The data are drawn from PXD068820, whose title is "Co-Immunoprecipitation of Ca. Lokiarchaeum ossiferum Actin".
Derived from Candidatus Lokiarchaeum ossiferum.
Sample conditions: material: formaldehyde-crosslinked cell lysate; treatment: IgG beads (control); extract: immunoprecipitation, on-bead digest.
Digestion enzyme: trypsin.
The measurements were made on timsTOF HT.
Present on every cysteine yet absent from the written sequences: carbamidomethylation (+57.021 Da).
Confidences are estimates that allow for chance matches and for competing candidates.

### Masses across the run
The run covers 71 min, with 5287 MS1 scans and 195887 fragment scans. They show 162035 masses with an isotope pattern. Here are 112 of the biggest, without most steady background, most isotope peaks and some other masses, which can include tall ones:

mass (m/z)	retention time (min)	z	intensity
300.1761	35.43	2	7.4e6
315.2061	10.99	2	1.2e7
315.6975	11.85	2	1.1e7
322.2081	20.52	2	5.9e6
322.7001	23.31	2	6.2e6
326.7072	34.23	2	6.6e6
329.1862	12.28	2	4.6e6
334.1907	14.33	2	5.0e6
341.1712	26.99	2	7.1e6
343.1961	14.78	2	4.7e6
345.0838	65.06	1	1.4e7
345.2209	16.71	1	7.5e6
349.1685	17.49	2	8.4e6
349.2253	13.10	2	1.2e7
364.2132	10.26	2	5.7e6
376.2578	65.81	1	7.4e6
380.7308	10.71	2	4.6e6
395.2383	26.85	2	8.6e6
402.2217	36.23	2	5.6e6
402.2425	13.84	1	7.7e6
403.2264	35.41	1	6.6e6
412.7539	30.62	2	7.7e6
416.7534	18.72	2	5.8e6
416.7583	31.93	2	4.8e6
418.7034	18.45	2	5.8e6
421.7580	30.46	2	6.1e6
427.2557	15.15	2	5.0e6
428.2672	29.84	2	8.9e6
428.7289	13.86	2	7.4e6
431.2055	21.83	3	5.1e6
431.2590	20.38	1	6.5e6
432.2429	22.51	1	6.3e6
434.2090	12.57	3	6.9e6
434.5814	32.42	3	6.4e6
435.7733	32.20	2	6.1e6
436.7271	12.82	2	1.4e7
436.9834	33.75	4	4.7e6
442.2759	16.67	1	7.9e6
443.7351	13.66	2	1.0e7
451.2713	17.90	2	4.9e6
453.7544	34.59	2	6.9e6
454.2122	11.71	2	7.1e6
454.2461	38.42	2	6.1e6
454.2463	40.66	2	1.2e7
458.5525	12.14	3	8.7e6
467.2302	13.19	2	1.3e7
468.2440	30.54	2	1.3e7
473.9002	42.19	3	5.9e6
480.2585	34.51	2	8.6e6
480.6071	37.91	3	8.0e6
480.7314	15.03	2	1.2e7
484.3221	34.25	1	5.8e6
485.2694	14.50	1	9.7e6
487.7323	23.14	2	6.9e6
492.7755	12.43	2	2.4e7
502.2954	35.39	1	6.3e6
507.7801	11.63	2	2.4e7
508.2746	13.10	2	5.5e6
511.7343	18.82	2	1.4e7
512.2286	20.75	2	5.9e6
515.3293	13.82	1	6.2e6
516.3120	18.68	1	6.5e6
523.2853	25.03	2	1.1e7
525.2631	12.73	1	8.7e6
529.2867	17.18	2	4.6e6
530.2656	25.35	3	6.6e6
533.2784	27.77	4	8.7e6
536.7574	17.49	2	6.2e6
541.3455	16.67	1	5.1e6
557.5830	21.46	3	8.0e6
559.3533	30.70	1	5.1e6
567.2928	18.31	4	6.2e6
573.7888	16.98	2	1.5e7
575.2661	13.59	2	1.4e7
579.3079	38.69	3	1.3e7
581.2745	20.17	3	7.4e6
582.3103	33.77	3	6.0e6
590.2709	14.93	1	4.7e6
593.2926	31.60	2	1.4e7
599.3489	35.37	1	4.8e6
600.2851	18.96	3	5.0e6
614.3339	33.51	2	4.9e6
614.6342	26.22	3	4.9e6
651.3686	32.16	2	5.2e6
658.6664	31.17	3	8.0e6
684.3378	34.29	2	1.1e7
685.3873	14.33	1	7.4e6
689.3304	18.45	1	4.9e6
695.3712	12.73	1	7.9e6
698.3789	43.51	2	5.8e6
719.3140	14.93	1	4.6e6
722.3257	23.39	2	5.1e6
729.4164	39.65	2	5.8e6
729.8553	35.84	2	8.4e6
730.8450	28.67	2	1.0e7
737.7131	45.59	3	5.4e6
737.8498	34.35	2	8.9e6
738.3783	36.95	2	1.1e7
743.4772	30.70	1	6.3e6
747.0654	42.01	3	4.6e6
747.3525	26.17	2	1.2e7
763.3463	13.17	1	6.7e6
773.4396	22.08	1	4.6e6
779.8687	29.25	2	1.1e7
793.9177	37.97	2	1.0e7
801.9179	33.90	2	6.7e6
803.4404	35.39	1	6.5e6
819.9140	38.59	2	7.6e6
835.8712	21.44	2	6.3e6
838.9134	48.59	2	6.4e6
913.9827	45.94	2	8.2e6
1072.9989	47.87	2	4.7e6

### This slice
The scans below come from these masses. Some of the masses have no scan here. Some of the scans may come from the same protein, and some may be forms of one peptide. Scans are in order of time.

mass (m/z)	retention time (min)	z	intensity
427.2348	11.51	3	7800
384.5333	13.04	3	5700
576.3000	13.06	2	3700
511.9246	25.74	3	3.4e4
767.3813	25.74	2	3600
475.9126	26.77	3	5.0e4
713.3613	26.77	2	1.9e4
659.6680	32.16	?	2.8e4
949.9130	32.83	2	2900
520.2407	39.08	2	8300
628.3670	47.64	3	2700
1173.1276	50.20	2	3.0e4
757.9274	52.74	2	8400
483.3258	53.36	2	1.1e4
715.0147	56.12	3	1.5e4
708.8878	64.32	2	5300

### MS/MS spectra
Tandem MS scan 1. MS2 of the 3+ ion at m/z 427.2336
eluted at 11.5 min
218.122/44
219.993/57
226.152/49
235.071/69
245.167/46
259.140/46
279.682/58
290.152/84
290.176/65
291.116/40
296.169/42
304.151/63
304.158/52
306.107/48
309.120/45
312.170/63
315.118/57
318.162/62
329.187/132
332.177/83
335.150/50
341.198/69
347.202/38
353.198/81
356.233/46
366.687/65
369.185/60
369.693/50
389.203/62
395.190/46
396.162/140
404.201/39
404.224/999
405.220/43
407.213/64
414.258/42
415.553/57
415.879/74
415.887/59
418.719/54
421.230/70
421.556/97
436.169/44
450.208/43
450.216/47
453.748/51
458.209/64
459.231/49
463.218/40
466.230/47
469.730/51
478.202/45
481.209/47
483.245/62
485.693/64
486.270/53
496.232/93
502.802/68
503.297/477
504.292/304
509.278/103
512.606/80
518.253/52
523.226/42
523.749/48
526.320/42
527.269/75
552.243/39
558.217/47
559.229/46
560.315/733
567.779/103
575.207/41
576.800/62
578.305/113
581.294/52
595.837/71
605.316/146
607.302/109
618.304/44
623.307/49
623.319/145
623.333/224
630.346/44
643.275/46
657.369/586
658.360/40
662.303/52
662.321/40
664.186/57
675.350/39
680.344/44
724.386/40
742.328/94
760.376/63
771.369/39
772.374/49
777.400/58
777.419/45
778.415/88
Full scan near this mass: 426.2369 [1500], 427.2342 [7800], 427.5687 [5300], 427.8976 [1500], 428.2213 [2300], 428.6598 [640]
Peptide matches:
1) KVSHGNPGVGATR (prob. 99%)
Peaks accounted for: y4 (404.224); y6 (560.315); y7 (657.369); y5 (503.297); b6 (623.333); b6-H2O (605.316); internal SHGN (396.162); y7²⁺ (329.187); b5 (509.278); y12-NH3²⁺ (567.779); precursor-NH3³⁺ (421.556); precursor-H2O³⁺ (421.230); b6²⁺ (312.170); b8-NH3 (760.376); b8²⁺ (389.203); y10²⁺ (483.245); b8 (777.400); y5-NH3 (486.270); y11-NH3²⁺ (518.253); y2-NH3 (259.140); b4-NH3²⁺ (218.122); y3 (347.202)

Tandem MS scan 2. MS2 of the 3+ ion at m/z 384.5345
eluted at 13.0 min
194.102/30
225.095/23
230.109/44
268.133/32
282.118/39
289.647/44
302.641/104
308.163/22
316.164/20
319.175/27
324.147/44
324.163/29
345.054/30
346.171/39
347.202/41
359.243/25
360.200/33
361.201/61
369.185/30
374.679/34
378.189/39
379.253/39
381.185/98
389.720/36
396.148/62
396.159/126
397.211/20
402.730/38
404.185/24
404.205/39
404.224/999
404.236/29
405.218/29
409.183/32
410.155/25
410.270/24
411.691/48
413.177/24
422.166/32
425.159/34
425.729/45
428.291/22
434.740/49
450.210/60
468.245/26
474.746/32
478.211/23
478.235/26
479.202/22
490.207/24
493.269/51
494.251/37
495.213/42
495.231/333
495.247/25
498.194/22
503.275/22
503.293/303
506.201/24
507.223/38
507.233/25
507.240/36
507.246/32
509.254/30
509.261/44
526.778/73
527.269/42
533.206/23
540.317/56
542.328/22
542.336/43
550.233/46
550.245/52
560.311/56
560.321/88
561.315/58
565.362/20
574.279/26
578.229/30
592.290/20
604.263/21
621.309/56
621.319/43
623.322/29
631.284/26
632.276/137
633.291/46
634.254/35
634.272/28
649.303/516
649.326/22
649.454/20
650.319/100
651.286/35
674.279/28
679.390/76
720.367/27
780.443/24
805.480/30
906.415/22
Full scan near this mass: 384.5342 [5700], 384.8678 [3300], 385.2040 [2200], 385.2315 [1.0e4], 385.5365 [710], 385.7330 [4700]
Against scan 1, the neutral mass is about 128.10 Da lighter. Recurring here: scan 1's y3, y4, y5 and y6. Shifted by that mass: scan 1's b5 to 381.185 (b4 here), b6 to 495.231 (b5 here), b8 to 649.303 (b7 here).
Peptide matches:
1) VSHGNPGVGATR (prob. 99%)
Peaks accounted for: y4 (404.224); b7 (649.303); b5 (495.231); y5 (503.293); b7-NH3 (632.276); internal SHGN (396.159); b4 (381.185); y6 (560.311); a7 (621.309); y3 (347.202); internal SHG (282.118); y4-NH3²⁺ (194.102); b3 (324.163); b6-H2O (574.279); b7-H2O (631.284); internal SH (225.095); b5-NH3 (478.211); b6 (592.290)

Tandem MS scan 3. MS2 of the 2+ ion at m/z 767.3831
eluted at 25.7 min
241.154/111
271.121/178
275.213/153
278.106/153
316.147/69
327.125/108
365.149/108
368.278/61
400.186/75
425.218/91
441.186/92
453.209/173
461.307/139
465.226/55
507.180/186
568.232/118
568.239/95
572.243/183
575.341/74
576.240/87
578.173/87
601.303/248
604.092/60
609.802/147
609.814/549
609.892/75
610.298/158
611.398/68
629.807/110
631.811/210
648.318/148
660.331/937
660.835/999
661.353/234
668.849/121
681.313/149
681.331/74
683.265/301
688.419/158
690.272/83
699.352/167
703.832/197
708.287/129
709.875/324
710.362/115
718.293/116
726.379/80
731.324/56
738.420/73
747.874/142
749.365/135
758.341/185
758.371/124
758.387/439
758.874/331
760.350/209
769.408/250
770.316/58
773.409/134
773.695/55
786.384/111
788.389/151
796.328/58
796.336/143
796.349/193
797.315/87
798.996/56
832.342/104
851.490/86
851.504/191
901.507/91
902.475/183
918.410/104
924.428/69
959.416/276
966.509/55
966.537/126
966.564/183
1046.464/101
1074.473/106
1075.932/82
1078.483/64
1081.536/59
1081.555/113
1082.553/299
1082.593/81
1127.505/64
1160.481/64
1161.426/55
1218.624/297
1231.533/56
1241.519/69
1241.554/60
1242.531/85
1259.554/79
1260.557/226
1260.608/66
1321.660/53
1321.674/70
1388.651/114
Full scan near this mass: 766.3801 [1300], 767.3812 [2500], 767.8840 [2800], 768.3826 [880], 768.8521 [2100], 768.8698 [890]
Peptide matches:
1) DVTHDDLYNSVKK (prob. 99%)
Peaks accounted for: y11²⁺ isotope (660.835); y11²⁺ (660.331); y10²⁺ (609.814); precursor-NH3²⁺ (758.874); y12²⁺ (709.875); b6 (683.265); y10 (1218.624); b8 (959.416); y10-NH3²⁺ (601.303); b7 (796.349); y7 (851.504); b10-NH3²⁺ (572.243); b4 (453.209); y2 (275.213); y4 (461.307); y8 (966.537); precursor-H2O²⁺ (758.371); y9 (1081.555); internal YNS (365.149); b5 (568.239); a4 (425.218); b11-NH3 (1242.531); b11 (1259.554); y5 (575.341); y6 (738.420); b3 (316.147); b10 (1160.481); b11-H2O (1241.554)

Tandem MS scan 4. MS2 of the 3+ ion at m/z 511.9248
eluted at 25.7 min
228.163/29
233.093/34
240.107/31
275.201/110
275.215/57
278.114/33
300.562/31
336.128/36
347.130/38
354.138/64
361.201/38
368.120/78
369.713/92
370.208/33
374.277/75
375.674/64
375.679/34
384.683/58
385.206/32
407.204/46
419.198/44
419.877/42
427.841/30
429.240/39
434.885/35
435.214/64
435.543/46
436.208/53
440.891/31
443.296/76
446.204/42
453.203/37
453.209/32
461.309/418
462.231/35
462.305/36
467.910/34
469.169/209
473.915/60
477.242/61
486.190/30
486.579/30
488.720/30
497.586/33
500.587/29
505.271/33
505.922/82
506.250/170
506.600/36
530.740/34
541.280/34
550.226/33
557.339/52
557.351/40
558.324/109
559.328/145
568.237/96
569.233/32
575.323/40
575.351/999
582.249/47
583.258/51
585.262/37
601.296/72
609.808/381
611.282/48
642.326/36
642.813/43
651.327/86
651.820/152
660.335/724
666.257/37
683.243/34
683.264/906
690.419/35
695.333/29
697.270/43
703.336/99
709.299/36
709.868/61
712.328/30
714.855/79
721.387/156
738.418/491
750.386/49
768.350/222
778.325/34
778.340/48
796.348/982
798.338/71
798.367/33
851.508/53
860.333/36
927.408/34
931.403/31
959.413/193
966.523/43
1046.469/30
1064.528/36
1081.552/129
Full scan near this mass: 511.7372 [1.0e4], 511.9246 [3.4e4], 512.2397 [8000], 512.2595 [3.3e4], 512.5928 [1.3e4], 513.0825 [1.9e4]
Same neutral mass as scan 3, at another charge and at about the same time. Shared peaks include scan 3's y5, y6, y7, y8, y9, y10²⁺, y11²⁺ and y12²⁺.
Peptide matches:
1) DVTHDDLYNSVKK (prob. 99%)
Peaks accounted for: y5 (575.351); b7 (796.348); b6 (683.264); y11²⁺ (660.335); y6 (738.418); y4 (461.309); y10²⁺ (609.808); a7 (768.350); internal THDD (469.169); b8 (959.413); precursor-NH3³⁺ (506.250); y6-NH3 (721.387); y11-NH3²⁺ (651.820); y9 (1081.552); y5-NH3 (558.324); b5 (568.237); y6²⁺ (369.713); y11-H2O²⁺ (651.327); precursor-H2O³⁺ (505.922); internal HDD (368.120); y4-H2O (443.296); y3 (374.277); y10-NH3²⁺ (601.296); internal THD (354.138); y12²⁺ (709.868); y7 (851.508); y5-H2O (557.339); b7-H2O (778.340); y8 (966.523); y6-NH3²⁺ (361.201); y9-NH3 (1064.528); y9²⁺ (541.280); internal YN (278.114); b5-H2O (550.226); b4 (453.209)

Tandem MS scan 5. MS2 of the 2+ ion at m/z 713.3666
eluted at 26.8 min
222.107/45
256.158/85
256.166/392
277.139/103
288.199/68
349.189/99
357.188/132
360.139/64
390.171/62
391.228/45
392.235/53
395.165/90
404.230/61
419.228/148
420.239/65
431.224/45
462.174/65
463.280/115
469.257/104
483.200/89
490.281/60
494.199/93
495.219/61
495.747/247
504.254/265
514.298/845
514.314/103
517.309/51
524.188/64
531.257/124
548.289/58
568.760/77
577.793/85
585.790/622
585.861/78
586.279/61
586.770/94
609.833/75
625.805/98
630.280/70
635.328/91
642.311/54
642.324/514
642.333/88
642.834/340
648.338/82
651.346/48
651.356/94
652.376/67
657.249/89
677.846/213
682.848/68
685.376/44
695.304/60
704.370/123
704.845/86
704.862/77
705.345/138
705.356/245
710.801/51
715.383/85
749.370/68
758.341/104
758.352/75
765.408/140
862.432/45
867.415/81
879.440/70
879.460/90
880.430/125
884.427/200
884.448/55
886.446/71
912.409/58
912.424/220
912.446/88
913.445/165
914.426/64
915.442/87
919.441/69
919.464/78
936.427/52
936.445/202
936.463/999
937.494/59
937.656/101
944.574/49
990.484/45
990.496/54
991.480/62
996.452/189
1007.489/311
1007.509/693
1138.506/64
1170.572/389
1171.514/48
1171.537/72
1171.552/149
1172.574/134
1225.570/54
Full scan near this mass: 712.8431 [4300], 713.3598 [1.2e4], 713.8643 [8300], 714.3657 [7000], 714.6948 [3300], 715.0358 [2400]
Peptide matches:
1) AALYAGNNHPEIR (prob. 99%)
Peaks accounted for: y8 (936.463); y4 (514.298); y9 (1007.509); y10²⁺ (585.790); y11²⁺ (642.324); b3 (256.166); y10 (1170.572); y9²⁺ (504.254); y9-NH3²⁺ (495.747); b9 (912.424); y12²⁺ (677.846); b4 (419.228); y6 (765.408); precursor-NH3²⁺ isotope (705.345); precursor-H2O²⁺ (704.370); y5 (651.356); precursor-NH3²⁺ (704.845); b8-NH3 (758.352); y7 (879.440); y8-NH3 (919.441); y2 (288.199); b11 (1138.506); b10-H2O (991.480); y7-NH3 (862.432); y7-H2O²⁺ (431.224); y9-NH3 (990.484)

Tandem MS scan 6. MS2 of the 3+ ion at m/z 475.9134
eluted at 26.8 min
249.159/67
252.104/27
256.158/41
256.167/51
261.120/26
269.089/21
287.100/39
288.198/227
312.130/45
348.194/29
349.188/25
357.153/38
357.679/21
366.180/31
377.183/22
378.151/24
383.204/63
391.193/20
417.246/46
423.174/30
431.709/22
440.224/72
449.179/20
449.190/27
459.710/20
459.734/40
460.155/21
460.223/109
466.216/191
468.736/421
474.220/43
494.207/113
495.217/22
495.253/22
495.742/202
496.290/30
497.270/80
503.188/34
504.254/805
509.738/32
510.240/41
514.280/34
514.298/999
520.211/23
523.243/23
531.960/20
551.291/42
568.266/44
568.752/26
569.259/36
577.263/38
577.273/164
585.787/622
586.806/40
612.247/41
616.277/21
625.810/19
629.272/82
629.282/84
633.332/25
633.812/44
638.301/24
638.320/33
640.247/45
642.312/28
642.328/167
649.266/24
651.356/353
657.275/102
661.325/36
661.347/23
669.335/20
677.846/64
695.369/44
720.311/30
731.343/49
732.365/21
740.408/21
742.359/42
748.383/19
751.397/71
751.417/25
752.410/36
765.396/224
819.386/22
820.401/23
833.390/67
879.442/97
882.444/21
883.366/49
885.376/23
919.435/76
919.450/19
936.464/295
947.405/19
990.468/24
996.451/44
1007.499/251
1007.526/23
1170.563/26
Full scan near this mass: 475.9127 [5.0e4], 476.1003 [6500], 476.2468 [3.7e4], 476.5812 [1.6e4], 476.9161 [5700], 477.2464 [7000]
Same neutral mass as scan 5, in a different charge state and at about the same time. Recurring here: that scan's y7, y8, y9, y9²⁺, y10, y10²⁺, y11²⁺ and y12²⁺.
Peptide matches:
1) AALYAGNNHPEIR (prob. 99%)
Peaks accounted for: y4 (514.298); y9²⁺ (504.254); y10²⁺ (585.787); y8²⁺ (468.736); y5 (651.356); y8 (936.464); y9 (1007.499); y6 (765.396); y9-NH3²⁺ (495.742); y11²⁺ (642.328); y10-NH3²⁺ (577.273); y8-NH3²⁺ (460.223); y7 (879.442); y4-NH3 (497.270); y8-NH3 (919.435); y7²⁺ (440.224); y12²⁺ (677.846); y6²⁺ (383.204); b3 (256.167); y3 (417.246); y11-NH3²⁺ (633.812); y8-H2O²⁺ (459.734); internal AGNN (357.153); b7 (661.325); y4-H2O (496.290); internal GNNH (423.174); internal ALY (348.194); y10 (1170.563); a7 (633.332); y9-NH3 (990.468); y9-H2O²⁺ (495.253); y7-NH3²⁺ (431.709); y12-NH3²⁺ (669.335)

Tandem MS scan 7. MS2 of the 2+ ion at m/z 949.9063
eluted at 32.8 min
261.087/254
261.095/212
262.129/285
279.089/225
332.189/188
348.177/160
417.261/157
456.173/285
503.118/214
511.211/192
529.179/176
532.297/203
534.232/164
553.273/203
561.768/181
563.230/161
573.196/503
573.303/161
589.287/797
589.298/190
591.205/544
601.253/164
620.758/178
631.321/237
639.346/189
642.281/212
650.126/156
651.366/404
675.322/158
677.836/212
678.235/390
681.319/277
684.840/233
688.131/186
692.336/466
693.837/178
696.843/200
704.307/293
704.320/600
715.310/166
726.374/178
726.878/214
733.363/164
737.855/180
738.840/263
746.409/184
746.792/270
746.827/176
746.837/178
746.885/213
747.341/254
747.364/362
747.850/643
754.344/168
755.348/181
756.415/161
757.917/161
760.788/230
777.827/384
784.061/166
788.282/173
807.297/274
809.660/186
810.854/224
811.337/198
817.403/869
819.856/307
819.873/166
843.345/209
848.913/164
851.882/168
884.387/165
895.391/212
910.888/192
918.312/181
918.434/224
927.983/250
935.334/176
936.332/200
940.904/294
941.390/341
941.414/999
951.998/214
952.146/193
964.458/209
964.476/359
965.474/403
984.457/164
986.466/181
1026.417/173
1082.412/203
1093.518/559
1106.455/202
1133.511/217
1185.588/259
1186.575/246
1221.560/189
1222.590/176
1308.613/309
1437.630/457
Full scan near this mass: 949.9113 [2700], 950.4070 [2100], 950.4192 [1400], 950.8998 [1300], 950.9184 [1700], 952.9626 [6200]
Peptide matches:
1) MENSESQEFLDQEANK (prob. 99%)
Peaks accounted for: y7 (817.403); y6 (704.320); y9 (1093.518); b5 (591.205); b5-H2O (573.196); y12 (1437.630); y8 isotope (965.474); b6 (678.235); y8 (964.476); precursor-NH3²⁺ (941.390); y11 (1308.613); precursor-H2O²⁺ (940.904); b2 (261.087); y14-H2O²⁺ (810.854); b9 (1082.412); b8 isotope (936.332); y14-NH3²⁺ (811.337); y5 (589.298); y10 (1221.560); y3 (332.189); b8-NH3 (918.312); b8 (935.334); b7-H2O (788.282); y13-NH3²⁺ (754.344); y14²⁺ (819.873); y15²⁺ (884.387)

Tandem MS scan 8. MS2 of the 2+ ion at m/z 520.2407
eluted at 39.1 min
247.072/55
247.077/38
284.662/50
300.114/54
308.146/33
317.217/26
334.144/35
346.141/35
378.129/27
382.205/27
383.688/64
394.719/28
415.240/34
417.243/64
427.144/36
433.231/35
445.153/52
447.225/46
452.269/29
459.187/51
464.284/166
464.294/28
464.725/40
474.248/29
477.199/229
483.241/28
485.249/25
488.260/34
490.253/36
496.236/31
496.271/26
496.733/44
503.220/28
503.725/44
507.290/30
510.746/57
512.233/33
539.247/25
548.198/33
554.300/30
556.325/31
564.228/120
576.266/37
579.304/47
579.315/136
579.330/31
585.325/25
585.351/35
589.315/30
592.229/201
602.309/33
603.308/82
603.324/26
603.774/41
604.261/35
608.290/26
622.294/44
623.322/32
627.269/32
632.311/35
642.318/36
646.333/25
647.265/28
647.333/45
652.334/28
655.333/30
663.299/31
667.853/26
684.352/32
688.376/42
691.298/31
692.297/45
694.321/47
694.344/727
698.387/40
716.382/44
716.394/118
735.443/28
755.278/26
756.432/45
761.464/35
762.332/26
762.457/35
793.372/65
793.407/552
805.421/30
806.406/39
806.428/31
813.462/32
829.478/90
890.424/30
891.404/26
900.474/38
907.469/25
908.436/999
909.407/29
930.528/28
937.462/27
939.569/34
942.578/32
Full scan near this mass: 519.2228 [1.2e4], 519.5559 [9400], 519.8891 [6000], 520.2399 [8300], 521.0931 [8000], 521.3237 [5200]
Peptide matches:
1) MDVDDFVAK (prob. 99%)
Peaks accounted for: y8 (908.436); y6 (694.344); y7 (793.407); internal VDDF (477.199); y4 (464.284); y5 (579.315); internal DVDD (445.153); b2 (247.077); b3 (346.141); y8-H2O (890.424); internal DDF (378.129); y3 (317.217); y8-NH3 (891.404)

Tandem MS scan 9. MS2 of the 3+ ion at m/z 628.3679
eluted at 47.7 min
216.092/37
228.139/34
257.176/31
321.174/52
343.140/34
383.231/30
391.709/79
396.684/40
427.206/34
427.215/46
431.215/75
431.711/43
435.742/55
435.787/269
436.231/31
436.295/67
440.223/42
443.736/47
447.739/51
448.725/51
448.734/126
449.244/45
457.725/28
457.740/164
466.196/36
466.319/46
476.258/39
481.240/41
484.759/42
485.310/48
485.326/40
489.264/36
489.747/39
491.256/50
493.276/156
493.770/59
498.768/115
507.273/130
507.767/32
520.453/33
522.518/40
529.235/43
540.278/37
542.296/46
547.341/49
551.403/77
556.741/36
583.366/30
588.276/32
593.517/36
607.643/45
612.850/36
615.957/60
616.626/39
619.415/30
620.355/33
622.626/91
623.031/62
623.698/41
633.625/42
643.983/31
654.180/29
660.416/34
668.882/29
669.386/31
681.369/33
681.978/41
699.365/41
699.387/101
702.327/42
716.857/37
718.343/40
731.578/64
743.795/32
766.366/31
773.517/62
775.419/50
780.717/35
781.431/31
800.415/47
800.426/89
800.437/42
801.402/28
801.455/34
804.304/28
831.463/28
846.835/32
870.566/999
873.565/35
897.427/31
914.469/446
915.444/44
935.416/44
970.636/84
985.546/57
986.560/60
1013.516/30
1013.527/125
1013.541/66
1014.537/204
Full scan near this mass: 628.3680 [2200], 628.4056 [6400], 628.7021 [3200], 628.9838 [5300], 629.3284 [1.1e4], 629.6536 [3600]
Peptide matches:
1) IVRDNTTNVPIILLSSK (prob. 90%)
Peaks accounted for: y8 (870.566); b8 (914.469); y8²⁺ (435.787); b8²⁺ (457.740); b9²⁺ (507.273); b8-H2O²⁺ (448.734); b9-NH3²⁺ (498.768); b6 (699.387); b7 (800.426); b7-H2O²⁺ (391.709); b9 (1013.541); y7 (773.517); a9 (985.546); y3 (321.174); y5 (547.341); y9²⁺ (485.326); b6-H2O (681.369); b12²⁺ isotope (669.386); b8-NH3 (897.427); b12²⁺ (668.882)

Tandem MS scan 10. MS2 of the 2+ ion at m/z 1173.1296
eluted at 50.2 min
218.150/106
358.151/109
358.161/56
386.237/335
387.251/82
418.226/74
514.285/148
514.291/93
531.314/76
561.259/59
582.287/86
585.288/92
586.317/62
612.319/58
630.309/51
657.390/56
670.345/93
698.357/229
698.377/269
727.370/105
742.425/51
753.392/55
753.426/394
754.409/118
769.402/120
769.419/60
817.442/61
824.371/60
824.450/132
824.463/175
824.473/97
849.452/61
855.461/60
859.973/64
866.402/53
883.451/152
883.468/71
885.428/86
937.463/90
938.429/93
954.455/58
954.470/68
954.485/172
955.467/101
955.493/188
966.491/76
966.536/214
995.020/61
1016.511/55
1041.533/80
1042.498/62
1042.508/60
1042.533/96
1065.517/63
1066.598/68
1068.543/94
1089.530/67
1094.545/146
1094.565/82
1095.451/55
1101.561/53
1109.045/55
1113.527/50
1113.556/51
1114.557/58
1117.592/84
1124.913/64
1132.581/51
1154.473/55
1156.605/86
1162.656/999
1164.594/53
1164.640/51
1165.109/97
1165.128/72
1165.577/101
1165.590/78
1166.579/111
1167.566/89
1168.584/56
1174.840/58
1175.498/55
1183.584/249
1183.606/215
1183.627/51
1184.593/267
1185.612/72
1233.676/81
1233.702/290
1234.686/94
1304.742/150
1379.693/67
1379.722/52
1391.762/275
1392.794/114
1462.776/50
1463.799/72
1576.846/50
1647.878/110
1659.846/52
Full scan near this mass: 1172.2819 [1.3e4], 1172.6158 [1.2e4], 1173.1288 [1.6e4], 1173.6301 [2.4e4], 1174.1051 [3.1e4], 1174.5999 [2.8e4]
Peptide matches:
1) NIDELIANASAAPVAAAPAAGAPAAK (prob. 99%)
Peaks accounted for: y14 (1162.656); y9 (753.426); y4 (386.237); y15 (1233.702); y17 (1391.762); b6 (698.377); b12 (1183.606); y12 (966.536); b9 isotope (955.493); y10 (824.463); b9 (954.485); b8 (883.451); y16 (1304.742); b11-H2O (1094.545); y20²⁺ (824.450); b7 (769.402); b12-NH3 (1166.579); y20 (1647.878); y2 (218.150); b10 isotope (1042.533); y6 (514.291); b5 (585.288); b9-NH3 (937.463); b10 (1041.533); b12-H2O (1165.590); a8 (855.461); internal IDE (358.161); precursor-NH3²⁺ (1164.594); b14 (1379.722); y18 (1462.776); y19 (1576.846)

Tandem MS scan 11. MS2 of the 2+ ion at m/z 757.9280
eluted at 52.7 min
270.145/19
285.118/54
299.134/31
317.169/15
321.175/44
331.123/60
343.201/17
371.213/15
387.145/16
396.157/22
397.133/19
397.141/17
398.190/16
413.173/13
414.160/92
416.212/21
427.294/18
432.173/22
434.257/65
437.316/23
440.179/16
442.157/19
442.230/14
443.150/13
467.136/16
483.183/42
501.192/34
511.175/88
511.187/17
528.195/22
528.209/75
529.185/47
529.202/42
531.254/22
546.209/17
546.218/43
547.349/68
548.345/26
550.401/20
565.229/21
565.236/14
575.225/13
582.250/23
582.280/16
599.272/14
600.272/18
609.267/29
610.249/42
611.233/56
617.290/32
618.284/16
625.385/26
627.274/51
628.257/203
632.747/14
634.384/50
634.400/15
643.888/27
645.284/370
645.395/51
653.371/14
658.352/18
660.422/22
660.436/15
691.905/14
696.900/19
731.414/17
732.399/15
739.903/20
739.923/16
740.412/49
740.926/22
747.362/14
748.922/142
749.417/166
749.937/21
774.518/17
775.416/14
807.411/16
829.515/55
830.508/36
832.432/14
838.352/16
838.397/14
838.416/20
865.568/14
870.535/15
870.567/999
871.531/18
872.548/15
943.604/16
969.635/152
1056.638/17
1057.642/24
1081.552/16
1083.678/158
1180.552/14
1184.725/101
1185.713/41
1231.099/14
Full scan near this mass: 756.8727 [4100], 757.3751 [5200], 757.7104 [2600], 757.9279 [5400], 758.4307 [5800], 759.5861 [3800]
Compared with scan 9, the neutral mass is about 368.24 Da lighter. The peaks in common include that scan's y3, y5 and y8. Moved by the same mass: scan 9's b8 to 546.218 (b5 here).
Peptide matches:
1) DNTTNVPIILLSSK (prob. 99%)
Peaks accounted for: y8 (870.567); b6 (645.284); b6-NH3 (628.257); precursor-NH3²⁺ (749.417); y10 (1083.678); y9 (969.635); precursor-H2O²⁺ (748.922); y11 (1184.725); b4-H2O (414.160); b5-H2O (528.209); y5 (547.349); y4 (434.257); b3 (331.123); b6-H2O (627.274); y12-H2O²⁺ (634.384); b5-NH3 (529.185); y3 (321.175); b5 (546.218); a6 (617.290); internal PIIL (437.316); b4 (432.173); y6 (660.422); internal TTNV (416.212); internal ILLS (427.294); y13-NH3²⁺ (691.905); b8-NH3 (838.397)

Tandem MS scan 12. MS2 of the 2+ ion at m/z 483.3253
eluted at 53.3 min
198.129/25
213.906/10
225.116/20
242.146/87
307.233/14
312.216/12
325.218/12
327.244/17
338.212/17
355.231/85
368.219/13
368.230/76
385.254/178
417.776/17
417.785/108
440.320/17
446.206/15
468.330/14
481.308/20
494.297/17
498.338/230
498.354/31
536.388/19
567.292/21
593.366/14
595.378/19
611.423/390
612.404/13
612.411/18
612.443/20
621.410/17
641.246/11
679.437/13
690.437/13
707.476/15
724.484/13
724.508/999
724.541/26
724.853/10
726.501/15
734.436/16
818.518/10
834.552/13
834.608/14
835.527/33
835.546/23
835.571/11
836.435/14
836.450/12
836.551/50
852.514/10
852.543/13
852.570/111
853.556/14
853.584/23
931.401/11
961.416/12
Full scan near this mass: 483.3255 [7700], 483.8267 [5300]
Peptide matches:
1) IQLIIPIR (prob. 99%)
Peaks accounted for: y6 (724.508); y5 (611.423); y4 (498.338); y3 (385.254); y7 (852.570); b2 (242.146); b3 (355.231); y3-NH3 (368.230); y7-NH3 (835.546); y4-NH3 (481.308); a3 (327.244); b3-NH3 (338.212); y6-NH3 (707.476)

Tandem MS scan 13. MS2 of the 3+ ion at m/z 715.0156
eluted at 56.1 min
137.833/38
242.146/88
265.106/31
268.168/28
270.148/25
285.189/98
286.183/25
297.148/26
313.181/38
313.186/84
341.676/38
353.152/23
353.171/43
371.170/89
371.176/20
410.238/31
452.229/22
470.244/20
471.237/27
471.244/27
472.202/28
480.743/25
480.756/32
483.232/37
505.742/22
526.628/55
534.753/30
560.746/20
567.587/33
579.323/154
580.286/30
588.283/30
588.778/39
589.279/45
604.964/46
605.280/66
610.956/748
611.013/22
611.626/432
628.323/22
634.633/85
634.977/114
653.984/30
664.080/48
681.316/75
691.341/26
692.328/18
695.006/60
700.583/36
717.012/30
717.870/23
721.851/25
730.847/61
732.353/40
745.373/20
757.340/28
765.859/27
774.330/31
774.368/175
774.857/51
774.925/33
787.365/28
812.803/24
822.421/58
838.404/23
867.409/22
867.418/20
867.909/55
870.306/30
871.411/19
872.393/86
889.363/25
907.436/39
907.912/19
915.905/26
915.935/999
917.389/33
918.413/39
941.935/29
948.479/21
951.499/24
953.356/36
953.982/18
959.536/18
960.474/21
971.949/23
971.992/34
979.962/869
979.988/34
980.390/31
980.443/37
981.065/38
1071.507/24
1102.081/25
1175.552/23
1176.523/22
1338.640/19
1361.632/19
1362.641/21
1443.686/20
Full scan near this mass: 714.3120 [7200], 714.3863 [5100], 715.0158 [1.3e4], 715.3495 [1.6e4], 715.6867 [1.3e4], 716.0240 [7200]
Peptide matches:
1) ALGAPWSVWTDHQDAFSVR (prob. 99%)
Peaks accounted for: y15²⁺ (915.935); y17²⁺ (979.962); y13²⁺ (774.368); y5 (579.323); internal PWS (371.170); b3 (242.146); y16³⁺ (634.633); b4 (313.186); y11²⁺ (681.316); y12²⁺ (730.847); y7 (822.421); b5 (410.238); y10²⁺ (588.283); y8-H2O²⁺ (471.237); y13-NH3²⁺ (765.859); y18³⁺ (691.341); y12-H2O²⁺ (721.851); y10 (1175.552); y14²⁺ (867.409); y11 isotope (1362.641); internal PWSV (470.244); y12-NH3 (1443.686); y11 (1361.632)

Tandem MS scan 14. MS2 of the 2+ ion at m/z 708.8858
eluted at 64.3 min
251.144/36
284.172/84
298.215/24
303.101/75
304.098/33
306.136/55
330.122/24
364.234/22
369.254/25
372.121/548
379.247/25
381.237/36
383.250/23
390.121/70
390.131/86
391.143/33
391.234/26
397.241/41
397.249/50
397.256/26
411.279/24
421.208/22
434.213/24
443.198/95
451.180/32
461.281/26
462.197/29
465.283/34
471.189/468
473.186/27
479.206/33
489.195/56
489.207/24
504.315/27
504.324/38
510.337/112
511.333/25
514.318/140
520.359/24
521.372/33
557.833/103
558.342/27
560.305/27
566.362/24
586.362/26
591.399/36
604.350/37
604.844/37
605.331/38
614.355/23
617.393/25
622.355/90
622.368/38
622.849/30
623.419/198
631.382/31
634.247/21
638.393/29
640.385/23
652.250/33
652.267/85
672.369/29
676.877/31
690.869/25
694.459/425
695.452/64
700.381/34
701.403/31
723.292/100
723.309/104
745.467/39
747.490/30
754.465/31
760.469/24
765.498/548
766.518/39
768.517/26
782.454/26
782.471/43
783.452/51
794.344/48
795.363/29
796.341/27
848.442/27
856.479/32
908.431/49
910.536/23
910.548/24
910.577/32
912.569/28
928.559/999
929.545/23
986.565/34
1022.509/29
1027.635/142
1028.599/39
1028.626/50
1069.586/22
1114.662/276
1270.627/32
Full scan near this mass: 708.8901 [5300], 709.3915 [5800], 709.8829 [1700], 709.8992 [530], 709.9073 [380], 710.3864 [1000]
Peptide matches:
1) (ac)-MESVYAALLLHK (prob. 99%)
Peaks accounted for: y8 (928.559); b3-H2O (372.121); y7 (765.498); b4-H2O (471.189); y6 (694.459); y10 (1114.662); y5 (623.419); y9 (1027.635); y9²⁺ (514.318); y4 (510.337); b6 (723.309); y10²⁺ (557.833); y11²⁺ (622.355); b3 (390.131); b5 (652.267); y2 (284.172); b2 (303.101); b7 (794.344); precursor-NH3²⁺ (700.381); b11 (1270.627); y3 (397.256); y3-H2O (379.247); b4 (489.207); y7²⁺ (383.250); internal LLH (364.234); internal SVYA (421.208); b5-H2O (634.247)

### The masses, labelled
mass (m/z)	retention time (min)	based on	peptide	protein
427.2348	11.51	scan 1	KVSHGNPGVGATR	rps19p
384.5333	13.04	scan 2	VSHGNPGVGATR	rps19p
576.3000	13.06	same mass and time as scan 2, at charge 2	VSHGNPGVGATR	rps19p
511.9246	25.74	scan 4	DVTHDDLYNSVKK	Ketoisovalerate oxidoreductase subunit VorA (A0ABY6HU73)
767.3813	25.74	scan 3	DVTHDDLYNSVKK	Ketoisovalerate oxidoreductase subunit VorA (A0ABY6HU73)
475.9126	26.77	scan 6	AALYAGNNHPEIR	Ketoisovalerate oxidoreductase subunit VorA (A0ABY6HU73)
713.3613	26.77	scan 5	AALYAGNNHPEIR	Ketoisovalerate oxidoreductase subunit VorA (A0ABY6HU73)
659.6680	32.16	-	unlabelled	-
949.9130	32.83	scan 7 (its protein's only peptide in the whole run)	MENSESQEFLDQEANK	GDP-L-fucose synthase (A0ABY6HWR0) (rests on one peptide)
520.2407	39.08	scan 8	MDVDDFVAK	GTP-binding protein (A0ABY6HRF0)
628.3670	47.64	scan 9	IVRDNTTNVPIILLSSK	GTP-binding protein (A0ABY6HRF0)
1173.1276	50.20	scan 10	NIDELIANASAAPVAAAPAAGAPAAK	rpl12
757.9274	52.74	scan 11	DNTTNVPIILLSSK	GTP-binding protein (A0ABY6HRF0)
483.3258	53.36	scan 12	IQLIIPIR	Ribosome maturation protein SDO1 (A0ABY6HV81)
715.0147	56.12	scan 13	ALGAPWSVWTDHQDAFSVR	Ketoisovalerate oxidoreductase subunit VorA (A0ABY6HU73)
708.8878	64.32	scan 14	(ac)-MESVYAALLLHK	rpl12

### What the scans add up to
- Scans 1 and 2: 2 peptides of Small ribosomal subunit protein uS19 (rps19p, A0ABY6HXI8). These scans cover residues 117-129 of its 137 residues.
- Scans 3, 4, 5, 6 and 13: 3 peptides of Ketoisovalerate oxidoreductase subunit VorA (NEF87_002289, A0ABY6HU73). These scans cover residues 111-129, 350-362 and 372-384 of its 417 residues.
- Scans 8, 9 and 11: 3 peptides of GTP-binding protein (NEF87_001439, A0ABY6HRF0). These scans cover residues 103-119 and 134-142 of its 176 residues.
- Scans 10 and 14: 2 peptides of Large ribosomal subunit protein P1 (rpl12, A0ABY6HWP2). These scans cover residues 1-12 and 49-74 of its 98 residues.